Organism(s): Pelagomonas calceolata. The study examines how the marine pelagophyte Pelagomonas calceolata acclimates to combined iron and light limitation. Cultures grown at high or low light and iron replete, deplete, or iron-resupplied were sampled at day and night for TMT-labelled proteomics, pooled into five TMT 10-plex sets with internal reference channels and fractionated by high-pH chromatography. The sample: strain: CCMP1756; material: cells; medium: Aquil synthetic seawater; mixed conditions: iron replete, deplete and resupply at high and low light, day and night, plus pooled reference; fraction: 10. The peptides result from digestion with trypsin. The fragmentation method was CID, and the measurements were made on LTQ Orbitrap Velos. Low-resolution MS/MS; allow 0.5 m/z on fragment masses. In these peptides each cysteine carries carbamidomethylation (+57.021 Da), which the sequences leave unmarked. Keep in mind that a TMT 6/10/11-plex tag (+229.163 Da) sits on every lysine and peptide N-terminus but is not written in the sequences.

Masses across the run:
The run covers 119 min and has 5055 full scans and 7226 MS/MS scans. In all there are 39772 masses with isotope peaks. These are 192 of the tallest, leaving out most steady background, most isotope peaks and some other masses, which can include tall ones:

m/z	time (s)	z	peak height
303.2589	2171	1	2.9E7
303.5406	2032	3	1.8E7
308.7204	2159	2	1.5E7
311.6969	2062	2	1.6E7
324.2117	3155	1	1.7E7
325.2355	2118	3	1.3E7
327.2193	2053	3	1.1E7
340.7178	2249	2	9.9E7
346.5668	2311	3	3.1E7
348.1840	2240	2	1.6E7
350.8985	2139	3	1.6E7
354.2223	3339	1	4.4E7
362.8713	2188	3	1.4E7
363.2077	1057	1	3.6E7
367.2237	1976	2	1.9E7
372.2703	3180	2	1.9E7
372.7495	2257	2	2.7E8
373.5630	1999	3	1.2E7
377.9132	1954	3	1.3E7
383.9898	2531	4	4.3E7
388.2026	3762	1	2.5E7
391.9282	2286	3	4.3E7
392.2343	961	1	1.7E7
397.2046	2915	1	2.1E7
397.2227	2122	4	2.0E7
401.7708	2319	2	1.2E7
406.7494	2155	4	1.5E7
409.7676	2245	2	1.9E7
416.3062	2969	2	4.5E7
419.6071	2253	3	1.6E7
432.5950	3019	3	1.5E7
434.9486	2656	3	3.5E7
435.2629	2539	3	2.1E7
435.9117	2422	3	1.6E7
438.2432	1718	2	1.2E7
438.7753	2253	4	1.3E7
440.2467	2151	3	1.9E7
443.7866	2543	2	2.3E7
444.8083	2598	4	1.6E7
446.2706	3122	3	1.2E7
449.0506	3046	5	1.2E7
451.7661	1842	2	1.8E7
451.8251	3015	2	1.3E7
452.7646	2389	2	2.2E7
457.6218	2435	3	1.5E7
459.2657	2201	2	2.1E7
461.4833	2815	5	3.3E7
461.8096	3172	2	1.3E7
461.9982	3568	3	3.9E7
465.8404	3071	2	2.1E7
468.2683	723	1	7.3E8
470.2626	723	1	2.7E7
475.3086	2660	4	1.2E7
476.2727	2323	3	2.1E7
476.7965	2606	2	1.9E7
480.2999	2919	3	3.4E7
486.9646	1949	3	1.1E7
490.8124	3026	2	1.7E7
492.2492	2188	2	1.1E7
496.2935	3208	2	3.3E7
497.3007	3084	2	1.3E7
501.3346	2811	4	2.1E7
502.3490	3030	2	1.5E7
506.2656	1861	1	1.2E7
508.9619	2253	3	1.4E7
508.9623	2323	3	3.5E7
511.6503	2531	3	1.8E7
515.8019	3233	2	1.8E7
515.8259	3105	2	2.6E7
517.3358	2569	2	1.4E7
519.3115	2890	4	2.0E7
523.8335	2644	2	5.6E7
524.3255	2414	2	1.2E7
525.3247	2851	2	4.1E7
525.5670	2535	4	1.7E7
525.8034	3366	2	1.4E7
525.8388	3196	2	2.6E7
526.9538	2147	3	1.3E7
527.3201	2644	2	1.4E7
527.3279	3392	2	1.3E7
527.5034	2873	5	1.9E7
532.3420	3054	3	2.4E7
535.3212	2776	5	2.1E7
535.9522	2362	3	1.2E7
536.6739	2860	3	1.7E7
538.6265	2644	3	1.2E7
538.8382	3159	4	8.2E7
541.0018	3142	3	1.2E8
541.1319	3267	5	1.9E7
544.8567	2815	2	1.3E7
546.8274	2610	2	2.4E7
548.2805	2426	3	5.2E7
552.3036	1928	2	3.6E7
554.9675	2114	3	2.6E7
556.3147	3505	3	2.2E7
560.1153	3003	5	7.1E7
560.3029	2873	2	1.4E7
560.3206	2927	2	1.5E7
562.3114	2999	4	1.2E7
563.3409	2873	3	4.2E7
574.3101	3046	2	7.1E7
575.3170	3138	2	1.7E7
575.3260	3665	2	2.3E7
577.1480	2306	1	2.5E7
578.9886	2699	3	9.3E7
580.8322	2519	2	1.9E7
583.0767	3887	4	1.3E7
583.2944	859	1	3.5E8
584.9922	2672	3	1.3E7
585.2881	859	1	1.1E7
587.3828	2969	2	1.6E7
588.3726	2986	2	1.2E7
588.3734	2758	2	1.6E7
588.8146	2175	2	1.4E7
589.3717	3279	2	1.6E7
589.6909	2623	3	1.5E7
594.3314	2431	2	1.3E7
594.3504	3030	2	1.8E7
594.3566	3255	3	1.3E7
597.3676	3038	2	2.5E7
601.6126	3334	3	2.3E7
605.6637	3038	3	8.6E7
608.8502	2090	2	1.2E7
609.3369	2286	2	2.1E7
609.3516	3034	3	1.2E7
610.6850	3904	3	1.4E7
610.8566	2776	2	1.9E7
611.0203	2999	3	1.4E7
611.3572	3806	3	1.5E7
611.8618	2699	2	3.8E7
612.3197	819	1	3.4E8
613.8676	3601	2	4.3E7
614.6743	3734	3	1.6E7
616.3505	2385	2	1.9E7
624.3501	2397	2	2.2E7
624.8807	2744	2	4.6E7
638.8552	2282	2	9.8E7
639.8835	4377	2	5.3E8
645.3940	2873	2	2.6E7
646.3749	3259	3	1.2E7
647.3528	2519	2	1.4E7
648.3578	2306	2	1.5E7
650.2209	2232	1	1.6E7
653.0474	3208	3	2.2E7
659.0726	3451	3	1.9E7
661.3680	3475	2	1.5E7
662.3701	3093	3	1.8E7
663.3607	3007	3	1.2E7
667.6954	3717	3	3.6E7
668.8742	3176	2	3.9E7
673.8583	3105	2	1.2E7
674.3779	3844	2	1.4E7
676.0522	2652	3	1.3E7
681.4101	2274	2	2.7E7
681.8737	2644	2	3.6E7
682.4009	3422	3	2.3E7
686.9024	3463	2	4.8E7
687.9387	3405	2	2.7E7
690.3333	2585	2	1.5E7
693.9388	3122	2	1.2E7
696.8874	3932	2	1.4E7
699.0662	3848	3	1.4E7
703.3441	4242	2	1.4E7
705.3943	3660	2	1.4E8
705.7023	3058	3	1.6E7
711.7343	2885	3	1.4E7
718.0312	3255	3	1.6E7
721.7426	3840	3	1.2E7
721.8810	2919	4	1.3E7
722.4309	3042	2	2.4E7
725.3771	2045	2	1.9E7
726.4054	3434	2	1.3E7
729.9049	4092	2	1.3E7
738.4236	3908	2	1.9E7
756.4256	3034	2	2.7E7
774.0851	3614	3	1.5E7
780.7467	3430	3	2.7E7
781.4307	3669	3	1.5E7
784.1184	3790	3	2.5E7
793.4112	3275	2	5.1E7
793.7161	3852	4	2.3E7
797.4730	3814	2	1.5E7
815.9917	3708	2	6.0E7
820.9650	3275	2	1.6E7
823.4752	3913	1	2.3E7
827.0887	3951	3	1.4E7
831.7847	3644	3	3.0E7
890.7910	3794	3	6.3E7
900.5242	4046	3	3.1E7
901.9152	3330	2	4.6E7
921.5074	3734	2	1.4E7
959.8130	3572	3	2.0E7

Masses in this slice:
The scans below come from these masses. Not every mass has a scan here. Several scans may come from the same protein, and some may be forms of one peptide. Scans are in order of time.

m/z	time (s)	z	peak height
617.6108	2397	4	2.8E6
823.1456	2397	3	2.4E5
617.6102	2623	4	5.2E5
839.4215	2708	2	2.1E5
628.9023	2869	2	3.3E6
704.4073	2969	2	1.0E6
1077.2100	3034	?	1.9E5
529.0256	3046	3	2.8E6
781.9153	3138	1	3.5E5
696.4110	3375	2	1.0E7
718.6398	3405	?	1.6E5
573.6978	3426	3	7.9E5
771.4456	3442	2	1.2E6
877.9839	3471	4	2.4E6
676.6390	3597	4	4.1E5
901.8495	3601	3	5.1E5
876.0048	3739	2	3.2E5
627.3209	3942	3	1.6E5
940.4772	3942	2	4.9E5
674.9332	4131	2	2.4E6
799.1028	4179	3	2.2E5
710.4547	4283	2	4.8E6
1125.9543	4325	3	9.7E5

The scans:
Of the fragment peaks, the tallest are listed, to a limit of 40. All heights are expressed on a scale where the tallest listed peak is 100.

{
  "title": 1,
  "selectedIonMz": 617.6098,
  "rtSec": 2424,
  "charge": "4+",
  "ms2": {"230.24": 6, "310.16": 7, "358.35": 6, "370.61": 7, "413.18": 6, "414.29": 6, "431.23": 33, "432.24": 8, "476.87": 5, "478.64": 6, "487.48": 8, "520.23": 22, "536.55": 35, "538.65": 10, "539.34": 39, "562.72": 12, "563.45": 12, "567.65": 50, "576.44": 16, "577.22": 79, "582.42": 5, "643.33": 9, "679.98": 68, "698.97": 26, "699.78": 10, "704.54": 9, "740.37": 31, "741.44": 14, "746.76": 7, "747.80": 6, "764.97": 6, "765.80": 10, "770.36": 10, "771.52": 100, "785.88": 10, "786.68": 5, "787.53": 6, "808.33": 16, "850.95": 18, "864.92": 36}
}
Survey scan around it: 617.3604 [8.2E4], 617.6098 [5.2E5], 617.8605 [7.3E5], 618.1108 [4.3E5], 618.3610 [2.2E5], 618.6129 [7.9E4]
Interpretation: QKIQDKEGIPPDQQR
Assignment confidence: high, 99%
From: Ubiquitin-like domain-containing protein (PECAL_6P19210, A0A8J2T3N9)
Ion assignments: 370.61 y6++; 413.18 y3-H2O; 431.23 y3; 432.24 y3 13C; 520.23 y9++ or b7+++; 536.55 b5++; 539.34 b8+++; 643.33 y5; 679.98 b12+++; 698.97 y10++; 740.37 y6; 741.44 y6 13C; 808.33 b8++; 864.92 b9++

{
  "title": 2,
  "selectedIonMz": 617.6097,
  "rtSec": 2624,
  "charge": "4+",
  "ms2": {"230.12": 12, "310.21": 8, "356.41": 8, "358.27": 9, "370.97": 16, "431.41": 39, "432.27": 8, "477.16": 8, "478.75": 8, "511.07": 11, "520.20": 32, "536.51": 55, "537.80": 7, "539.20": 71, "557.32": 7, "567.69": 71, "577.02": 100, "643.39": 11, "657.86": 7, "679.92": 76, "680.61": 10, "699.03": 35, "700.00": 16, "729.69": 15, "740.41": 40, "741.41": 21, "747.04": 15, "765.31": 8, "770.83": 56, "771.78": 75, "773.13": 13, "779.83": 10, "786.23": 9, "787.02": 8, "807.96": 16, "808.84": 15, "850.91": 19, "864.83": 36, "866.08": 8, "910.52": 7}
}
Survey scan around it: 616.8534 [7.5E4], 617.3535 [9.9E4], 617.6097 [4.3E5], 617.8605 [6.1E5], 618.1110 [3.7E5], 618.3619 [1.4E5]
The same precursor as scan 1, but 3 min later. Shared peaks include scan 1's b8+++, b9++, b12+++, y3, y5, y6, y6++ and y10++.
Interpretation: QKIQDKEGIPPDQQR
Assignment confidence: high, 99%
From: Ubiquitin-like domain-containing protein (PECAL_6P19210, A0A8J2T3N9)
Ion assignments: 358.27 b1; 370.97 y6++; 431.41 y3; 432.27 y3 13C; 478.75 b4++; 520.20 y9++ or b7+++; 536.51 b5++; 539.20 b8+++; 577.02 b9+++; 643.39 y5; 679.92 b12+++; 699.03 y10++; 740.41 y6; 741.41 y6 13C; 765.31 b14+++; 779.83 b7++; 807.96 b8++; 864.83 b9++; 910.52 y8

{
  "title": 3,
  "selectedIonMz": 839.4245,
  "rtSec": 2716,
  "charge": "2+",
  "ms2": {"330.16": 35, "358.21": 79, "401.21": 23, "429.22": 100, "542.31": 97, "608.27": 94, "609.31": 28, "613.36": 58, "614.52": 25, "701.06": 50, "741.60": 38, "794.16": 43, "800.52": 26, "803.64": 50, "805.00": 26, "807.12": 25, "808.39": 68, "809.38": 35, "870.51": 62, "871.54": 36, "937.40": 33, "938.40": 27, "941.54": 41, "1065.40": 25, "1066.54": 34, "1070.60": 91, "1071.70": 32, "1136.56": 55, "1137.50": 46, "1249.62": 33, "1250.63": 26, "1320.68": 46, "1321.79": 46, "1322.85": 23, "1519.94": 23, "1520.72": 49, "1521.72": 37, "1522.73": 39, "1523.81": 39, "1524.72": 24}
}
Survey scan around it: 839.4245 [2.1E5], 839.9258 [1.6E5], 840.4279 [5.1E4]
Interpretation: QALAQEAEACTTR
Assignment confidence: high, 99%
From: Uncharacterized protein (PCAL00307_LOCUS22301, A0A7S4EE21)
Ion assignments: 330.16 a1; 358.21 b1; 401.21 a2; 429.22 b2; 542.31 b3; 608.27 y5; 609.31 y5 13C; 613.36 b4; 614.52 b4 13C; 741.60 b5; 808.39 y7; 809.38 y7 13C; 870.51 b6; 871.54 b6 13C; 937.40 y8; 941.54 b7; 1065.40 y9; 1070.60 b8; 1071.70 b8 13C; 1136.56 y10; 1137.50 y10 13C; 1249.62 y11; 1250.63 y11 13C; 1320.68 y12; 1321.79 y12 13C

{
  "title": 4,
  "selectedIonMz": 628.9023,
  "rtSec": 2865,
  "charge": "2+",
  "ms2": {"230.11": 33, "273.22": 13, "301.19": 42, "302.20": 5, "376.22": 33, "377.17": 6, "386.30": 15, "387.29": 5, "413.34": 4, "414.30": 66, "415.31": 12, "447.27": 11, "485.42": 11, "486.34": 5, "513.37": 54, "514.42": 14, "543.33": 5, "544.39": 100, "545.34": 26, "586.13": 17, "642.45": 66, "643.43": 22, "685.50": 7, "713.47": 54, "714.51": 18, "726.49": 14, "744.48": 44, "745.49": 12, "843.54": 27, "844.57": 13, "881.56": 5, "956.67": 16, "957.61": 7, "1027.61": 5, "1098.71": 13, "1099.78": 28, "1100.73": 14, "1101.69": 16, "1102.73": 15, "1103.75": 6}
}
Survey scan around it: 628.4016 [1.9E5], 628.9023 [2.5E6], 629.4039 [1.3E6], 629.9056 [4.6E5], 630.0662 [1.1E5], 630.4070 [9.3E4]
Interpretation: ALVEAPAK
Assignment confidence: high, 99%
From: Dihydrolipoamide acetyltransferase component of pyruvate dehydrogenase complex (PECAL_3P19550, A0A8J2SGL7)
Ion assignments: 273.22 a1; 301.19 b1; 376.22 y1; 377.17 y1 13C; 386.30 a2; 413.34 y6-H2O++; 414.30 b2; 415.31 b2 13C; 447.27 y2; 485.42 a3; 513.37 b3; 514.42 b3 13C; 544.39 y3; 545.34 y3 13C; 642.45 b4; 643.43 b4 13C; 685.50 a5; 713.47 b5; 714.51 b5 13C; 726.49 y5-H2O; 744.48 y5; 745.49 y5 13C; 843.54 y6; 844.57 y6 13C; 881.56 b7; 956.67 y7; 957.61 y7 13C

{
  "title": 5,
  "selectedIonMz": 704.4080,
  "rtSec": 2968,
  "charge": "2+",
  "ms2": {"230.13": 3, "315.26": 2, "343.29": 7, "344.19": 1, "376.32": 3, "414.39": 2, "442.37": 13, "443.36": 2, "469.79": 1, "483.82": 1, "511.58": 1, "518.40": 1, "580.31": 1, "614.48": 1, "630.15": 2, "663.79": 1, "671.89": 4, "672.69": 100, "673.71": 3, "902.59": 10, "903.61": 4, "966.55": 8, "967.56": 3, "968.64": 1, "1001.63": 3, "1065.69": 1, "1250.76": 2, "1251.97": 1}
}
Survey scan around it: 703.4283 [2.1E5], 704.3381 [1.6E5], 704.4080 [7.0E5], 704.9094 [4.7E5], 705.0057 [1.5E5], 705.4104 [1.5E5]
Interpretation: LVPM(+15.99)CSVK
Assignment confidence: fairly high, 90%
From: Thioredoxin domain-containing protein (PECAL_3P27390, A0A8J2SHJ8)
Ion assignments: 315.26 a1; 343.29 b1; 376.32 y1; 414.39 a2; 442.37 b2; 443.36 b2 13C; 966.55 y6; 967.56 y6 13C

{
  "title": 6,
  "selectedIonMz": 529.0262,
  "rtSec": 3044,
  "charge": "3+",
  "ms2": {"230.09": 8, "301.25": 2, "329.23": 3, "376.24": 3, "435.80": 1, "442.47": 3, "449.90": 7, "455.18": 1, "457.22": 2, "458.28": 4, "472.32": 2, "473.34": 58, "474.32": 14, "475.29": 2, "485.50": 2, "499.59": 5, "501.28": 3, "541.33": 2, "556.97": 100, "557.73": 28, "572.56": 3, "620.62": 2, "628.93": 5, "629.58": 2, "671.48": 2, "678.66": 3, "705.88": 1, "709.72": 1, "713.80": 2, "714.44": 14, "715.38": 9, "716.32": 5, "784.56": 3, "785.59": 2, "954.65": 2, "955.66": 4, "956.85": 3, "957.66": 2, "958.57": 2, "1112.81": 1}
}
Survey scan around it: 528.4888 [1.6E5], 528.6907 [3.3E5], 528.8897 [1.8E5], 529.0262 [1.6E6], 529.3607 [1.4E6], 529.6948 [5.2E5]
Interpretation: VLVKVDPK
Assignment confidence: fairly high, 95%
From: GDP-mannose 4,6-dehydratase (PECAL_2P28640, A0A8J2WW38)
Ion assignments: 301.25 a1; 329.23 b1; 376.24 y1; 442.47 b2; 449.90 b4++; 473.34 y2; 474.32 y2 13C; 499.59 b5++; 556.97 b6++; 572.56 y6++; 628.93 y7++; 1112.81 b6

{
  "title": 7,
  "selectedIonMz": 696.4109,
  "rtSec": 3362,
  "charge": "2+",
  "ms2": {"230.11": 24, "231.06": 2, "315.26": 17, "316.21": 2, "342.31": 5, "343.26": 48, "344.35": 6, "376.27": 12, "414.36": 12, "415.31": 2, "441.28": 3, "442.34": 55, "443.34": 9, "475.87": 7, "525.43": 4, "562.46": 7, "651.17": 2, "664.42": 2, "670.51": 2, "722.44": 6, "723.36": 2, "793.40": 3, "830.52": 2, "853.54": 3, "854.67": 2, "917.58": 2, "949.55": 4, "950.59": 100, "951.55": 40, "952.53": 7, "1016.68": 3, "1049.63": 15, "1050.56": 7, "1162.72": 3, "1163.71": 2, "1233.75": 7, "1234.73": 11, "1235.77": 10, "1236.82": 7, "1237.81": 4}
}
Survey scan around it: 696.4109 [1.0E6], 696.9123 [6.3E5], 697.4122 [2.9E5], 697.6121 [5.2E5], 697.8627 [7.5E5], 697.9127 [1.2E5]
Against scan 5, this peptide measures about 15.99 Da lighter. The peaks in common include that scan's b1, b2 and y1. Shifted by that mass: that scan's y6 to 950.59.
Interpretation: LVPMCSVK
Assignment confidence: high, 99%
From: Thioredoxin domain-containing protein (PECAL_3P27390, A0A8J2SHJ8)
Ion assignments: 315.26 a1; 343.26 b1; 376.27 y1; 414.36 a2; 442.34 b2; 443.34 b2 13C; 475.87 y6++; 525.43 y7++; 562.46 y3; 670.51 b4; 722.44 y4; 723.36 y4 13C; 830.52 b5; 853.54 y5; 854.67 y5 13C; 917.58 b6; 950.59 y6; 951.55 y6 13C; 1016.68 b7; 1049.63 y7; 1050.56 y7 13C

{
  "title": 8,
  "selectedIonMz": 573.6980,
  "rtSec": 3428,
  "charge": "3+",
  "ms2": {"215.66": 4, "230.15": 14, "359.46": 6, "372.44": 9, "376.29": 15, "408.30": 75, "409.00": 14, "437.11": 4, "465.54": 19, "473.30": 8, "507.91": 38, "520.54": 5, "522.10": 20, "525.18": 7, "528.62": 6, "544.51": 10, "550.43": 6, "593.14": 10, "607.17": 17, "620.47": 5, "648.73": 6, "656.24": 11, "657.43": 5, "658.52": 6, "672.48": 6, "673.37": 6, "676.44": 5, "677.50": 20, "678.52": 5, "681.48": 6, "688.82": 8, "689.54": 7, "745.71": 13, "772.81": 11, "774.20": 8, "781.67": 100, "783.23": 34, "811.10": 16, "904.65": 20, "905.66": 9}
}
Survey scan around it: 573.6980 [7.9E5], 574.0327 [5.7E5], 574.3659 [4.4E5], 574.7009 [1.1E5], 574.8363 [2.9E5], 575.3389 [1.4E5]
Interpretation: LKDGGLGLMK
Assignment confidence: high, 99%
From: Thioredoxin domain-containing protein (PECAL_3P27390, A0A8J2SHJ8)
Ion assignments: 376.29 y1; 408.30 b3++; 437.11 b4++; 465.54 b5++; 522.10 b6++; 550.43 b7++; 607.17 b8++; 620.47 y3; 677.50 y4; 678.52 y4 13C; 904.65 y7; 905.66 y7 13C

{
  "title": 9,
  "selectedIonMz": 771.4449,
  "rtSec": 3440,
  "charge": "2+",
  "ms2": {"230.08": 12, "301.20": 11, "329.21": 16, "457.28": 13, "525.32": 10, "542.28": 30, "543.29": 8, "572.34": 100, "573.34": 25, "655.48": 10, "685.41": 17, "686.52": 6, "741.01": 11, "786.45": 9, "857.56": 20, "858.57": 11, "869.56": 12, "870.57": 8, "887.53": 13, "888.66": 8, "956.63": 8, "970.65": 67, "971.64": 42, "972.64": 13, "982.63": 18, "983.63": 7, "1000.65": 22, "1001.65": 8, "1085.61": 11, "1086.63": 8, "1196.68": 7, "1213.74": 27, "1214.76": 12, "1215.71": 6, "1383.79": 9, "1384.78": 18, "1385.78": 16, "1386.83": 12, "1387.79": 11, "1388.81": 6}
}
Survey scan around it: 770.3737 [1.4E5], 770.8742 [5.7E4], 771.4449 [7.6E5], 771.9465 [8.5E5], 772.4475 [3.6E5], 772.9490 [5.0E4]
Interpretation: VQDITTLPNVGR
Assignment confidence: high, 99%
From: Acetolactate synthase small subunit (PCAL00307_LOCUS11633, A0A7S4E852)
Ion assignments: 301.20 a1; 329.21 b1; 457.28 b2; 525.32 y5-NH3; 542.28 y5; 543.29 y5 13C; 572.34 b3; 573.34 b3 13C; 655.48 y6; 685.41 b4; 686.52 b4 13C; 786.45 b5; 857.56 y8; 858.57 y8 13C; 869.56 b6-H2O; 887.53 b6; 888.66 b6 13C; 970.65 y9; 971.64 y9 13C; 982.63 b7-H2O; 1000.65 b7; 1001.65 b7 13C; 1085.61 y10; 1086.63 y10 13C; 1196.68 y11-NH3; 1213.74 y11; 1214.76 y11 13C

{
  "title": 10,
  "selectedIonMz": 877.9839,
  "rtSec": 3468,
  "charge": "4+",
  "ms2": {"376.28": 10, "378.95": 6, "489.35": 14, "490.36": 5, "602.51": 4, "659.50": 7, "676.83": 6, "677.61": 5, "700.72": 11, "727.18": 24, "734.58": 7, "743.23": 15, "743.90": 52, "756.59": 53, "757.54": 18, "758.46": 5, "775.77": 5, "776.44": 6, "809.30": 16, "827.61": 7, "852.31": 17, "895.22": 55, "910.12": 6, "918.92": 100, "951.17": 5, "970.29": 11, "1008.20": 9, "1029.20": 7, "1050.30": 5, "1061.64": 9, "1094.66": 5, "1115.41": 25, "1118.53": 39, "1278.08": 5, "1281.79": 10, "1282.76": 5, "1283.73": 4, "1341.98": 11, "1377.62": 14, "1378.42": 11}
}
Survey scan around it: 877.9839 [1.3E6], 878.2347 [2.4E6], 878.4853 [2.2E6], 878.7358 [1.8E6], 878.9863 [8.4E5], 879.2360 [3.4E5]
Interpretation: VSGKEMCSDAFKAEPVEEAPGIIK
Assignment confidence: fairly high, 90%
From: Ubiquitin-like domain-containing protein (PECAL_6P19210, A0A8J2T3N9)
Ion assignments: 376.28 y1; 378.95 y5++; 489.35 y2; 490.36 y2 13C; 602.51 y3; 659.50 y4; 700.72 b13+++; 727.18 b9++; 756.59 y5; 757.54 y5 13C; 827.61 y6; 895.22 b18+++; 918.92 b19+++; 970.29 b21+++; 1029.20 y15++; 1050.30 b13++; 1281.79 y10; 1282.76 y10 13C; 1341.98 b18++; 1377.62 b19++

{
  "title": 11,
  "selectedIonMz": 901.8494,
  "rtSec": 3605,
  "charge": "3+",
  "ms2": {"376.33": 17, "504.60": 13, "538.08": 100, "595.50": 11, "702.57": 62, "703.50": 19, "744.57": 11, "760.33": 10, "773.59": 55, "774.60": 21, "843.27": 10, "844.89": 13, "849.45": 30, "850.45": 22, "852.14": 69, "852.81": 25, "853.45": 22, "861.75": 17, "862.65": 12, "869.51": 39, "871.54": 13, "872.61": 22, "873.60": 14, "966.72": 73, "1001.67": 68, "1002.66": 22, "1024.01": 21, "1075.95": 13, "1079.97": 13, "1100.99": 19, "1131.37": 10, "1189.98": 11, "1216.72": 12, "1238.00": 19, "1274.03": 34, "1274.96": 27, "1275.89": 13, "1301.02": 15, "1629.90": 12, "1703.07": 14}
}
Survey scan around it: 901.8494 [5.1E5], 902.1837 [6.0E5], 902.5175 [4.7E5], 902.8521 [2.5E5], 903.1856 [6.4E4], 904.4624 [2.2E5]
Interpretation: TITLDVEPSDTIDNVKQK
Assignment confidence: high, 99%
From: Ubiquitin-like domain-containing protein (PECAL_6P19210, A0A8J2T3N9)
Ion assignments: 376.33 y1; 504.60 y2; 538.08 y5++; 595.50 y6++; 702.57 y8++; 760.33 y9++; 773.59 b5; 774.60 b5 13C; 843.27 y11-H2O++; 852.14 y11++; 861.75 y3; 862.65 y3 13C; 872.61 b6; 873.60 b6 13C; 1001.67 b7; 1002.66 b7 13C; 1024.01 y14++; 1079.97 y15++; 1100.99 b16++; 1189.98 y6; 1629.90 b13; 1703.07 y11

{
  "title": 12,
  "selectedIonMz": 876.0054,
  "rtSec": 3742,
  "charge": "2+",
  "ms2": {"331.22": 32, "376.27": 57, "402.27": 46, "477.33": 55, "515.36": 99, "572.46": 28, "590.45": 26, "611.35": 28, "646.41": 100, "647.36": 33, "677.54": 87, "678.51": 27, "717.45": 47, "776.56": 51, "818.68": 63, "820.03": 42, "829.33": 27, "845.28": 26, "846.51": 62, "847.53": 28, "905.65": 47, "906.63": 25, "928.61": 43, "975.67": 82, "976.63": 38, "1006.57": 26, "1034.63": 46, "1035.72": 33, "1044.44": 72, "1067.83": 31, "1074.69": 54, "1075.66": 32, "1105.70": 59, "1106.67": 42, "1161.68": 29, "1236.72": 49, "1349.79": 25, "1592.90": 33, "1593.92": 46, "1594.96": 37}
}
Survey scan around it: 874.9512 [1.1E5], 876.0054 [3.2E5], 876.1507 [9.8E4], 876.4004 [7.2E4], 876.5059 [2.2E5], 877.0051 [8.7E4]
Interpretation: TALMAEEVSLTK
Assignment confidence: high, 99%
From: ABC transporter domain-containing protein (PCAL00307_LOCUS9968, A0A7S3ZUU2)
Ion assignments: 331.22 b1; 376.27 y1; 402.27 b2; 477.33 y2; 515.36 b3; 572.46 y3-H2O; 590.45 y3; 646.41 b4; 647.36 b4 13C; 677.54 y4; 678.51 y4 13C; 717.45 b5; 776.56 y5; 846.51 b6; 847.53 b6 13C; 905.65 y6; 906.63 y6 13C; 975.67 b7; 976.63 b7 13C; 1034.63 y7; 1035.72 y7 13C; 1074.69 b8; 1075.66 b8 13C; 1105.70 y8; 1106.67 y8 13C; 1161.68 b9; 1236.72 y9; 1349.79 y10

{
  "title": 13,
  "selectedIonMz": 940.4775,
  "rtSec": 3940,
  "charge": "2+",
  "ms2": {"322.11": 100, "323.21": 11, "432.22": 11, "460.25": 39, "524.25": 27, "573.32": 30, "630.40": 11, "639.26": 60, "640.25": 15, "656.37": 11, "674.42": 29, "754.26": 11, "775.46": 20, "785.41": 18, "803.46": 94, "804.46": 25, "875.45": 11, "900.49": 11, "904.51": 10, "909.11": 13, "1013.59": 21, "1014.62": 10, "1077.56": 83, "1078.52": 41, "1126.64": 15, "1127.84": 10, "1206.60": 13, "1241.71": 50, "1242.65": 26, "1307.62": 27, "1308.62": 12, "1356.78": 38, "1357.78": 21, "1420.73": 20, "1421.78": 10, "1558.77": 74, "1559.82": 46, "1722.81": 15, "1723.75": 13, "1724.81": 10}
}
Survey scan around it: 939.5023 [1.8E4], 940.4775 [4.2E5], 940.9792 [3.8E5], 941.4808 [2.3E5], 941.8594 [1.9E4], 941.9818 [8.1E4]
Interpretation: TELTEPLLDDSDFR
Assignment confidence: high, 99%
From: Uncharacterized protein (PCAL00307_LOCUS18925, A0A7S4ECH9)
Ion assignments: 322.11 y2; 432.22 a2; 460.25 b2; 524.25 y4; 573.32 b3; 639.26 y5; 640.25 y5 13C; 656.37 b4-H2O; 674.42 b4; 754.26 y6; 775.46 a5 or y13++; 785.41 b5-H2O; 803.46 b5; 804.46 b5 13C; 900.49 b6; 1013.59 b7; 1014.62 b7 13C; 1077.56 y9; 1078.52 y9 13C; 1126.64 b8; 1127.84 b8 13C; 1206.60 y10; 1241.71 b9; 1242.65 b9 13C; 1307.62 y11; 1308.62 y11 13C; 1356.78 b10; 1357.78 b10 13C; 1420.73 y12; 1421.78 y12 13C; 1558.77 b12; 1559.82 b12 13C

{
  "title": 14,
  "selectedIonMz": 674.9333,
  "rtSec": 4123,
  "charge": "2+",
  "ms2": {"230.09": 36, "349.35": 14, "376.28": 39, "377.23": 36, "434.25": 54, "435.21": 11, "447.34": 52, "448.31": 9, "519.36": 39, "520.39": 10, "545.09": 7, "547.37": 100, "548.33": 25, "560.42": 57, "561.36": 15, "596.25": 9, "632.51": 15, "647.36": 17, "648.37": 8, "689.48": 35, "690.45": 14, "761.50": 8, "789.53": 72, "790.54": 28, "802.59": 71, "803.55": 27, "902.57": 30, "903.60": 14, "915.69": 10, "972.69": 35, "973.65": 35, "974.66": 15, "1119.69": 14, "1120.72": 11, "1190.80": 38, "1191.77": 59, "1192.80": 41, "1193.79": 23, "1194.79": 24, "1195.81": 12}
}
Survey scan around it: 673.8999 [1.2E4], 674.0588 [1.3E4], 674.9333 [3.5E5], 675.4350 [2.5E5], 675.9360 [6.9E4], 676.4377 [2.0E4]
Interpretation: FGILEIAK
Assignment confidence: high, 99%
From: Acetolactate synthase small subunit (PCAL00307_LOCUS11633, A0A7S4E852)
Ion assignments: 349.35 a1; 376.28 y1; 434.25 b2; 435.21 b2 13C; 447.34 y2; 448.31 y2 13C; 519.36 a3; 547.37 b3; 548.33 b3 13C; 560.42 y3; 561.36 y3 13C; 689.48 y4; 690.45 y4 13C; 761.50 a5; 789.53 b5; 790.54 b5 13C; 802.59 y5; 803.55 y5 13C; 902.57 b6; 903.60 b6 13C; 915.69 y6; 972.69 y7

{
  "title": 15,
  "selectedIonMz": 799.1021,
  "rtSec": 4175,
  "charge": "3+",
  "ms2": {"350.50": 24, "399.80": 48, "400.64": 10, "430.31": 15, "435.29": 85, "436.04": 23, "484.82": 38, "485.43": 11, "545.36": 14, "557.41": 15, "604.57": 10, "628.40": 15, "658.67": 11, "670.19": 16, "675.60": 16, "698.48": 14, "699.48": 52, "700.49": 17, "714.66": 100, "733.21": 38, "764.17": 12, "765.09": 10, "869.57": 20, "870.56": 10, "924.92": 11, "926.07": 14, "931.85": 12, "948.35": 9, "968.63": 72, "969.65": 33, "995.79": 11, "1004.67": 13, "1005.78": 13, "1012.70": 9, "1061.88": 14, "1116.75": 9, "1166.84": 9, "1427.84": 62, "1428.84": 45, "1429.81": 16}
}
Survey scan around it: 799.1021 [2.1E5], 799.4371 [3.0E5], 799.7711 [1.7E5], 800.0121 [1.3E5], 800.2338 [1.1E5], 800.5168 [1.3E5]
Interpretation: AAANAAVAVPDVNASWLDGVVR
Assignment confidence: high, 99%
From: Dihydrolipoamide acetyltransferase component of pyruvate dehydrogenase complex (PECAL_3P19550, A0A8J2SGL7)
Ion assignments: 350.50 b6++; 399.80 b7++; 430.31 y4; 435.29 b8++; 484.82 b9++; 545.36 y5; 557.41 b4; 628.40 b5; 699.48 b6; 700.49 b6 13C; 714.66 y13++; 733.21 b14++; 764.17 y14++; 869.57 b8; 870.56 b8 13C; 926.07 b17++; 968.63 b9; 969.65 b9 13C; 1012.70 y20++; 1061.88 b20++; 1116.75 y10; 1427.84 y13; 1428.84 y13 13C

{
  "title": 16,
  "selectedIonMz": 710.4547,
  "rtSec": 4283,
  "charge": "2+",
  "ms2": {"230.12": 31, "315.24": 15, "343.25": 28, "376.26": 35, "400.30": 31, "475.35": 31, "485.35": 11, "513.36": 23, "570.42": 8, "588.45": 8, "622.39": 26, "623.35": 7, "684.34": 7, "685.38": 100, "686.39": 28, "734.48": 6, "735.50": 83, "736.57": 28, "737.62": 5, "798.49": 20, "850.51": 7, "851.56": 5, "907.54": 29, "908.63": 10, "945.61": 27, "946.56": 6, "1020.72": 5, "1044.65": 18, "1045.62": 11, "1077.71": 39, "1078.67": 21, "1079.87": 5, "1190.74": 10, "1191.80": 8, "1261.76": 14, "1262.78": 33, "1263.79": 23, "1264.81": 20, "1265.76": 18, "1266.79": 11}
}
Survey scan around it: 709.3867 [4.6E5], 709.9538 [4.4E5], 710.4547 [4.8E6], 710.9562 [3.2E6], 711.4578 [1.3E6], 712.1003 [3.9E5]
Interpretation: IGLGDLFVK
Assignment confidence: high, 99%
From: Dihydrolipoamide acetyltransferase component of pyruvate dehydrogenase complex (PECAL_3P19550, A0A8J2SGL7)
Ion assignments: 315.24 a1; 343.25 b1; 376.26 y1; 400.30 b2; 475.35 y2; 485.35 a3; 513.36 b3; 570.42 b4; 622.39 y3; 623.35 y3 13C; 685.38 b5; 686.39 b5 13C; 735.50 y4; 736.57 y4 13C; 798.49 b6; 850.51 y5; 907.54 y6; 908.63 y6 13C; 945.61 b7; 946.56 b7 13C; 1020.72 y7; 1044.65 b8; 1045.62 b8 13C; 1077.71 y8; 1078.67 y8 13C

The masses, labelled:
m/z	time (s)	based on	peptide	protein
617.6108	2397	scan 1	QKIQDKEGIPPDQQR	Ubiquitin-like domain-containing protein (A0A8J2T3N9)
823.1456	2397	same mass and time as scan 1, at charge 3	QKIQDKEGIPPDQQR	Ubiquitin-like domain-containing protein (A0A8J2T3N9)
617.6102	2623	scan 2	QKIQDKEGIPPDQQR	Ubiquitin-like domain-containing protein (A0A8J2T3N9)
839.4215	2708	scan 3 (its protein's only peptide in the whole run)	QALAQEAEACTTR	Uncharacterized protein (A0A7S4EE21) (rests on one peptide)
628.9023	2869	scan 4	ALVEAPAK	Dihydrolipoamide acetyltransferase component of pyruvate dehydrogenase complex (A0A8J2SGL7)
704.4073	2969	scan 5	LVPM(+15.99)CSVK	Thioredoxin domain-containing protein (A0A8J2SHJ8)
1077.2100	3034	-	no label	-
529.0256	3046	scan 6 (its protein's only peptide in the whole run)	VLVKVDPK	GDP-mannose 4,6-dehydratase (A0A8J2WW38) (rests on one peptide)
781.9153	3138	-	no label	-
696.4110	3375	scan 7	LVPMCSVK	Thioredoxin domain-containing protein (A0A8J2SHJ8)
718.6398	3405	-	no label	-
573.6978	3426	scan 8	LKDGGLGLMK	Thioredoxin domain-containing protein (A0A8J2SHJ8)
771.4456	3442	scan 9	VQDITTLPNVGR	Acetolactate synthase small subunit (A0A7S4E852)
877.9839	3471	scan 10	VSGKEMCSDAFKAEPVEEAPGIIK	Ubiquitin-like domain-containing protein (A0A8J2T3N9)
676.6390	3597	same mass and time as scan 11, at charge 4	TITLDVEPSDTIDNVKQK	Ubiquitin-like domain-containing protein (A0A8J2T3N9)
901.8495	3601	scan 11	TITLDVEPSDTIDNVKQK	Ubiquitin-like domain-containing protein (A0A8J2T3N9)
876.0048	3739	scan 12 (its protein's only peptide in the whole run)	TALMAEEVSLTK	ABC transporter domain-containing protein (A0A7S3ZUU2) (rests on one peptide)
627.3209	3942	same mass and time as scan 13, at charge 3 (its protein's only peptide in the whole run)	TELTEPLLDDSDFR	Uncharacterized protein (A0A7S4ECH9) (rests on one peptide)
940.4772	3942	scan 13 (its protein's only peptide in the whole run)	TELTEPLLDDSDFR	Uncharacterized protein (A0A7S4ECH9) (rests on one peptide)
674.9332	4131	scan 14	FGILEIAK	Acetolactate synthase small subunit (A0A7S4E852)
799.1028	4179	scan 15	AAANAAVAVPDVNASWLDGVVR	Dihydrolipoamide acetyltransferase component of pyruvate dehydrogenase complex (A0A8J2SGL7)
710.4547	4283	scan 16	IGLGDLFVK	Dihydrolipoamide acetyltransferase component of pyruvate dehydrogenase complex (A0A8J2SGL7)
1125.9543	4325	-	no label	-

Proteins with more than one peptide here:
- Scans 1, 2, 10 and 11: 3 peptides of Ubiquitin-like domain-containing protein (PECAL_6P19210, A0A8J2T3N9). These scans cover residues 53-83 and 125-148 of its 286 residues.
- Scans 4, 15 and 16: 3 peptides of Dihydrolipoamide acetyltransferase component of pyruvate dehydrogenase complex (PECAL_3P19550, A0A8J2SGL7). These scans cover residues 264-294 and 418-425 of its 428 residues.
- Scans 5, 7 and 8: 2 peptides of Thioredoxin domain-containing protein (PECAL_3P27390, A0A8J2SHJ8). These scans cover residues 353-360 and 427-436 of its 450 residues.
- Scans 9 and 14: 2 peptides of Acetolactate synthase small subunit (PCAL00307_LOCUS11633, A0A7S4E852). These scans cover residues 73-84 and 141-148 of its 168 residues.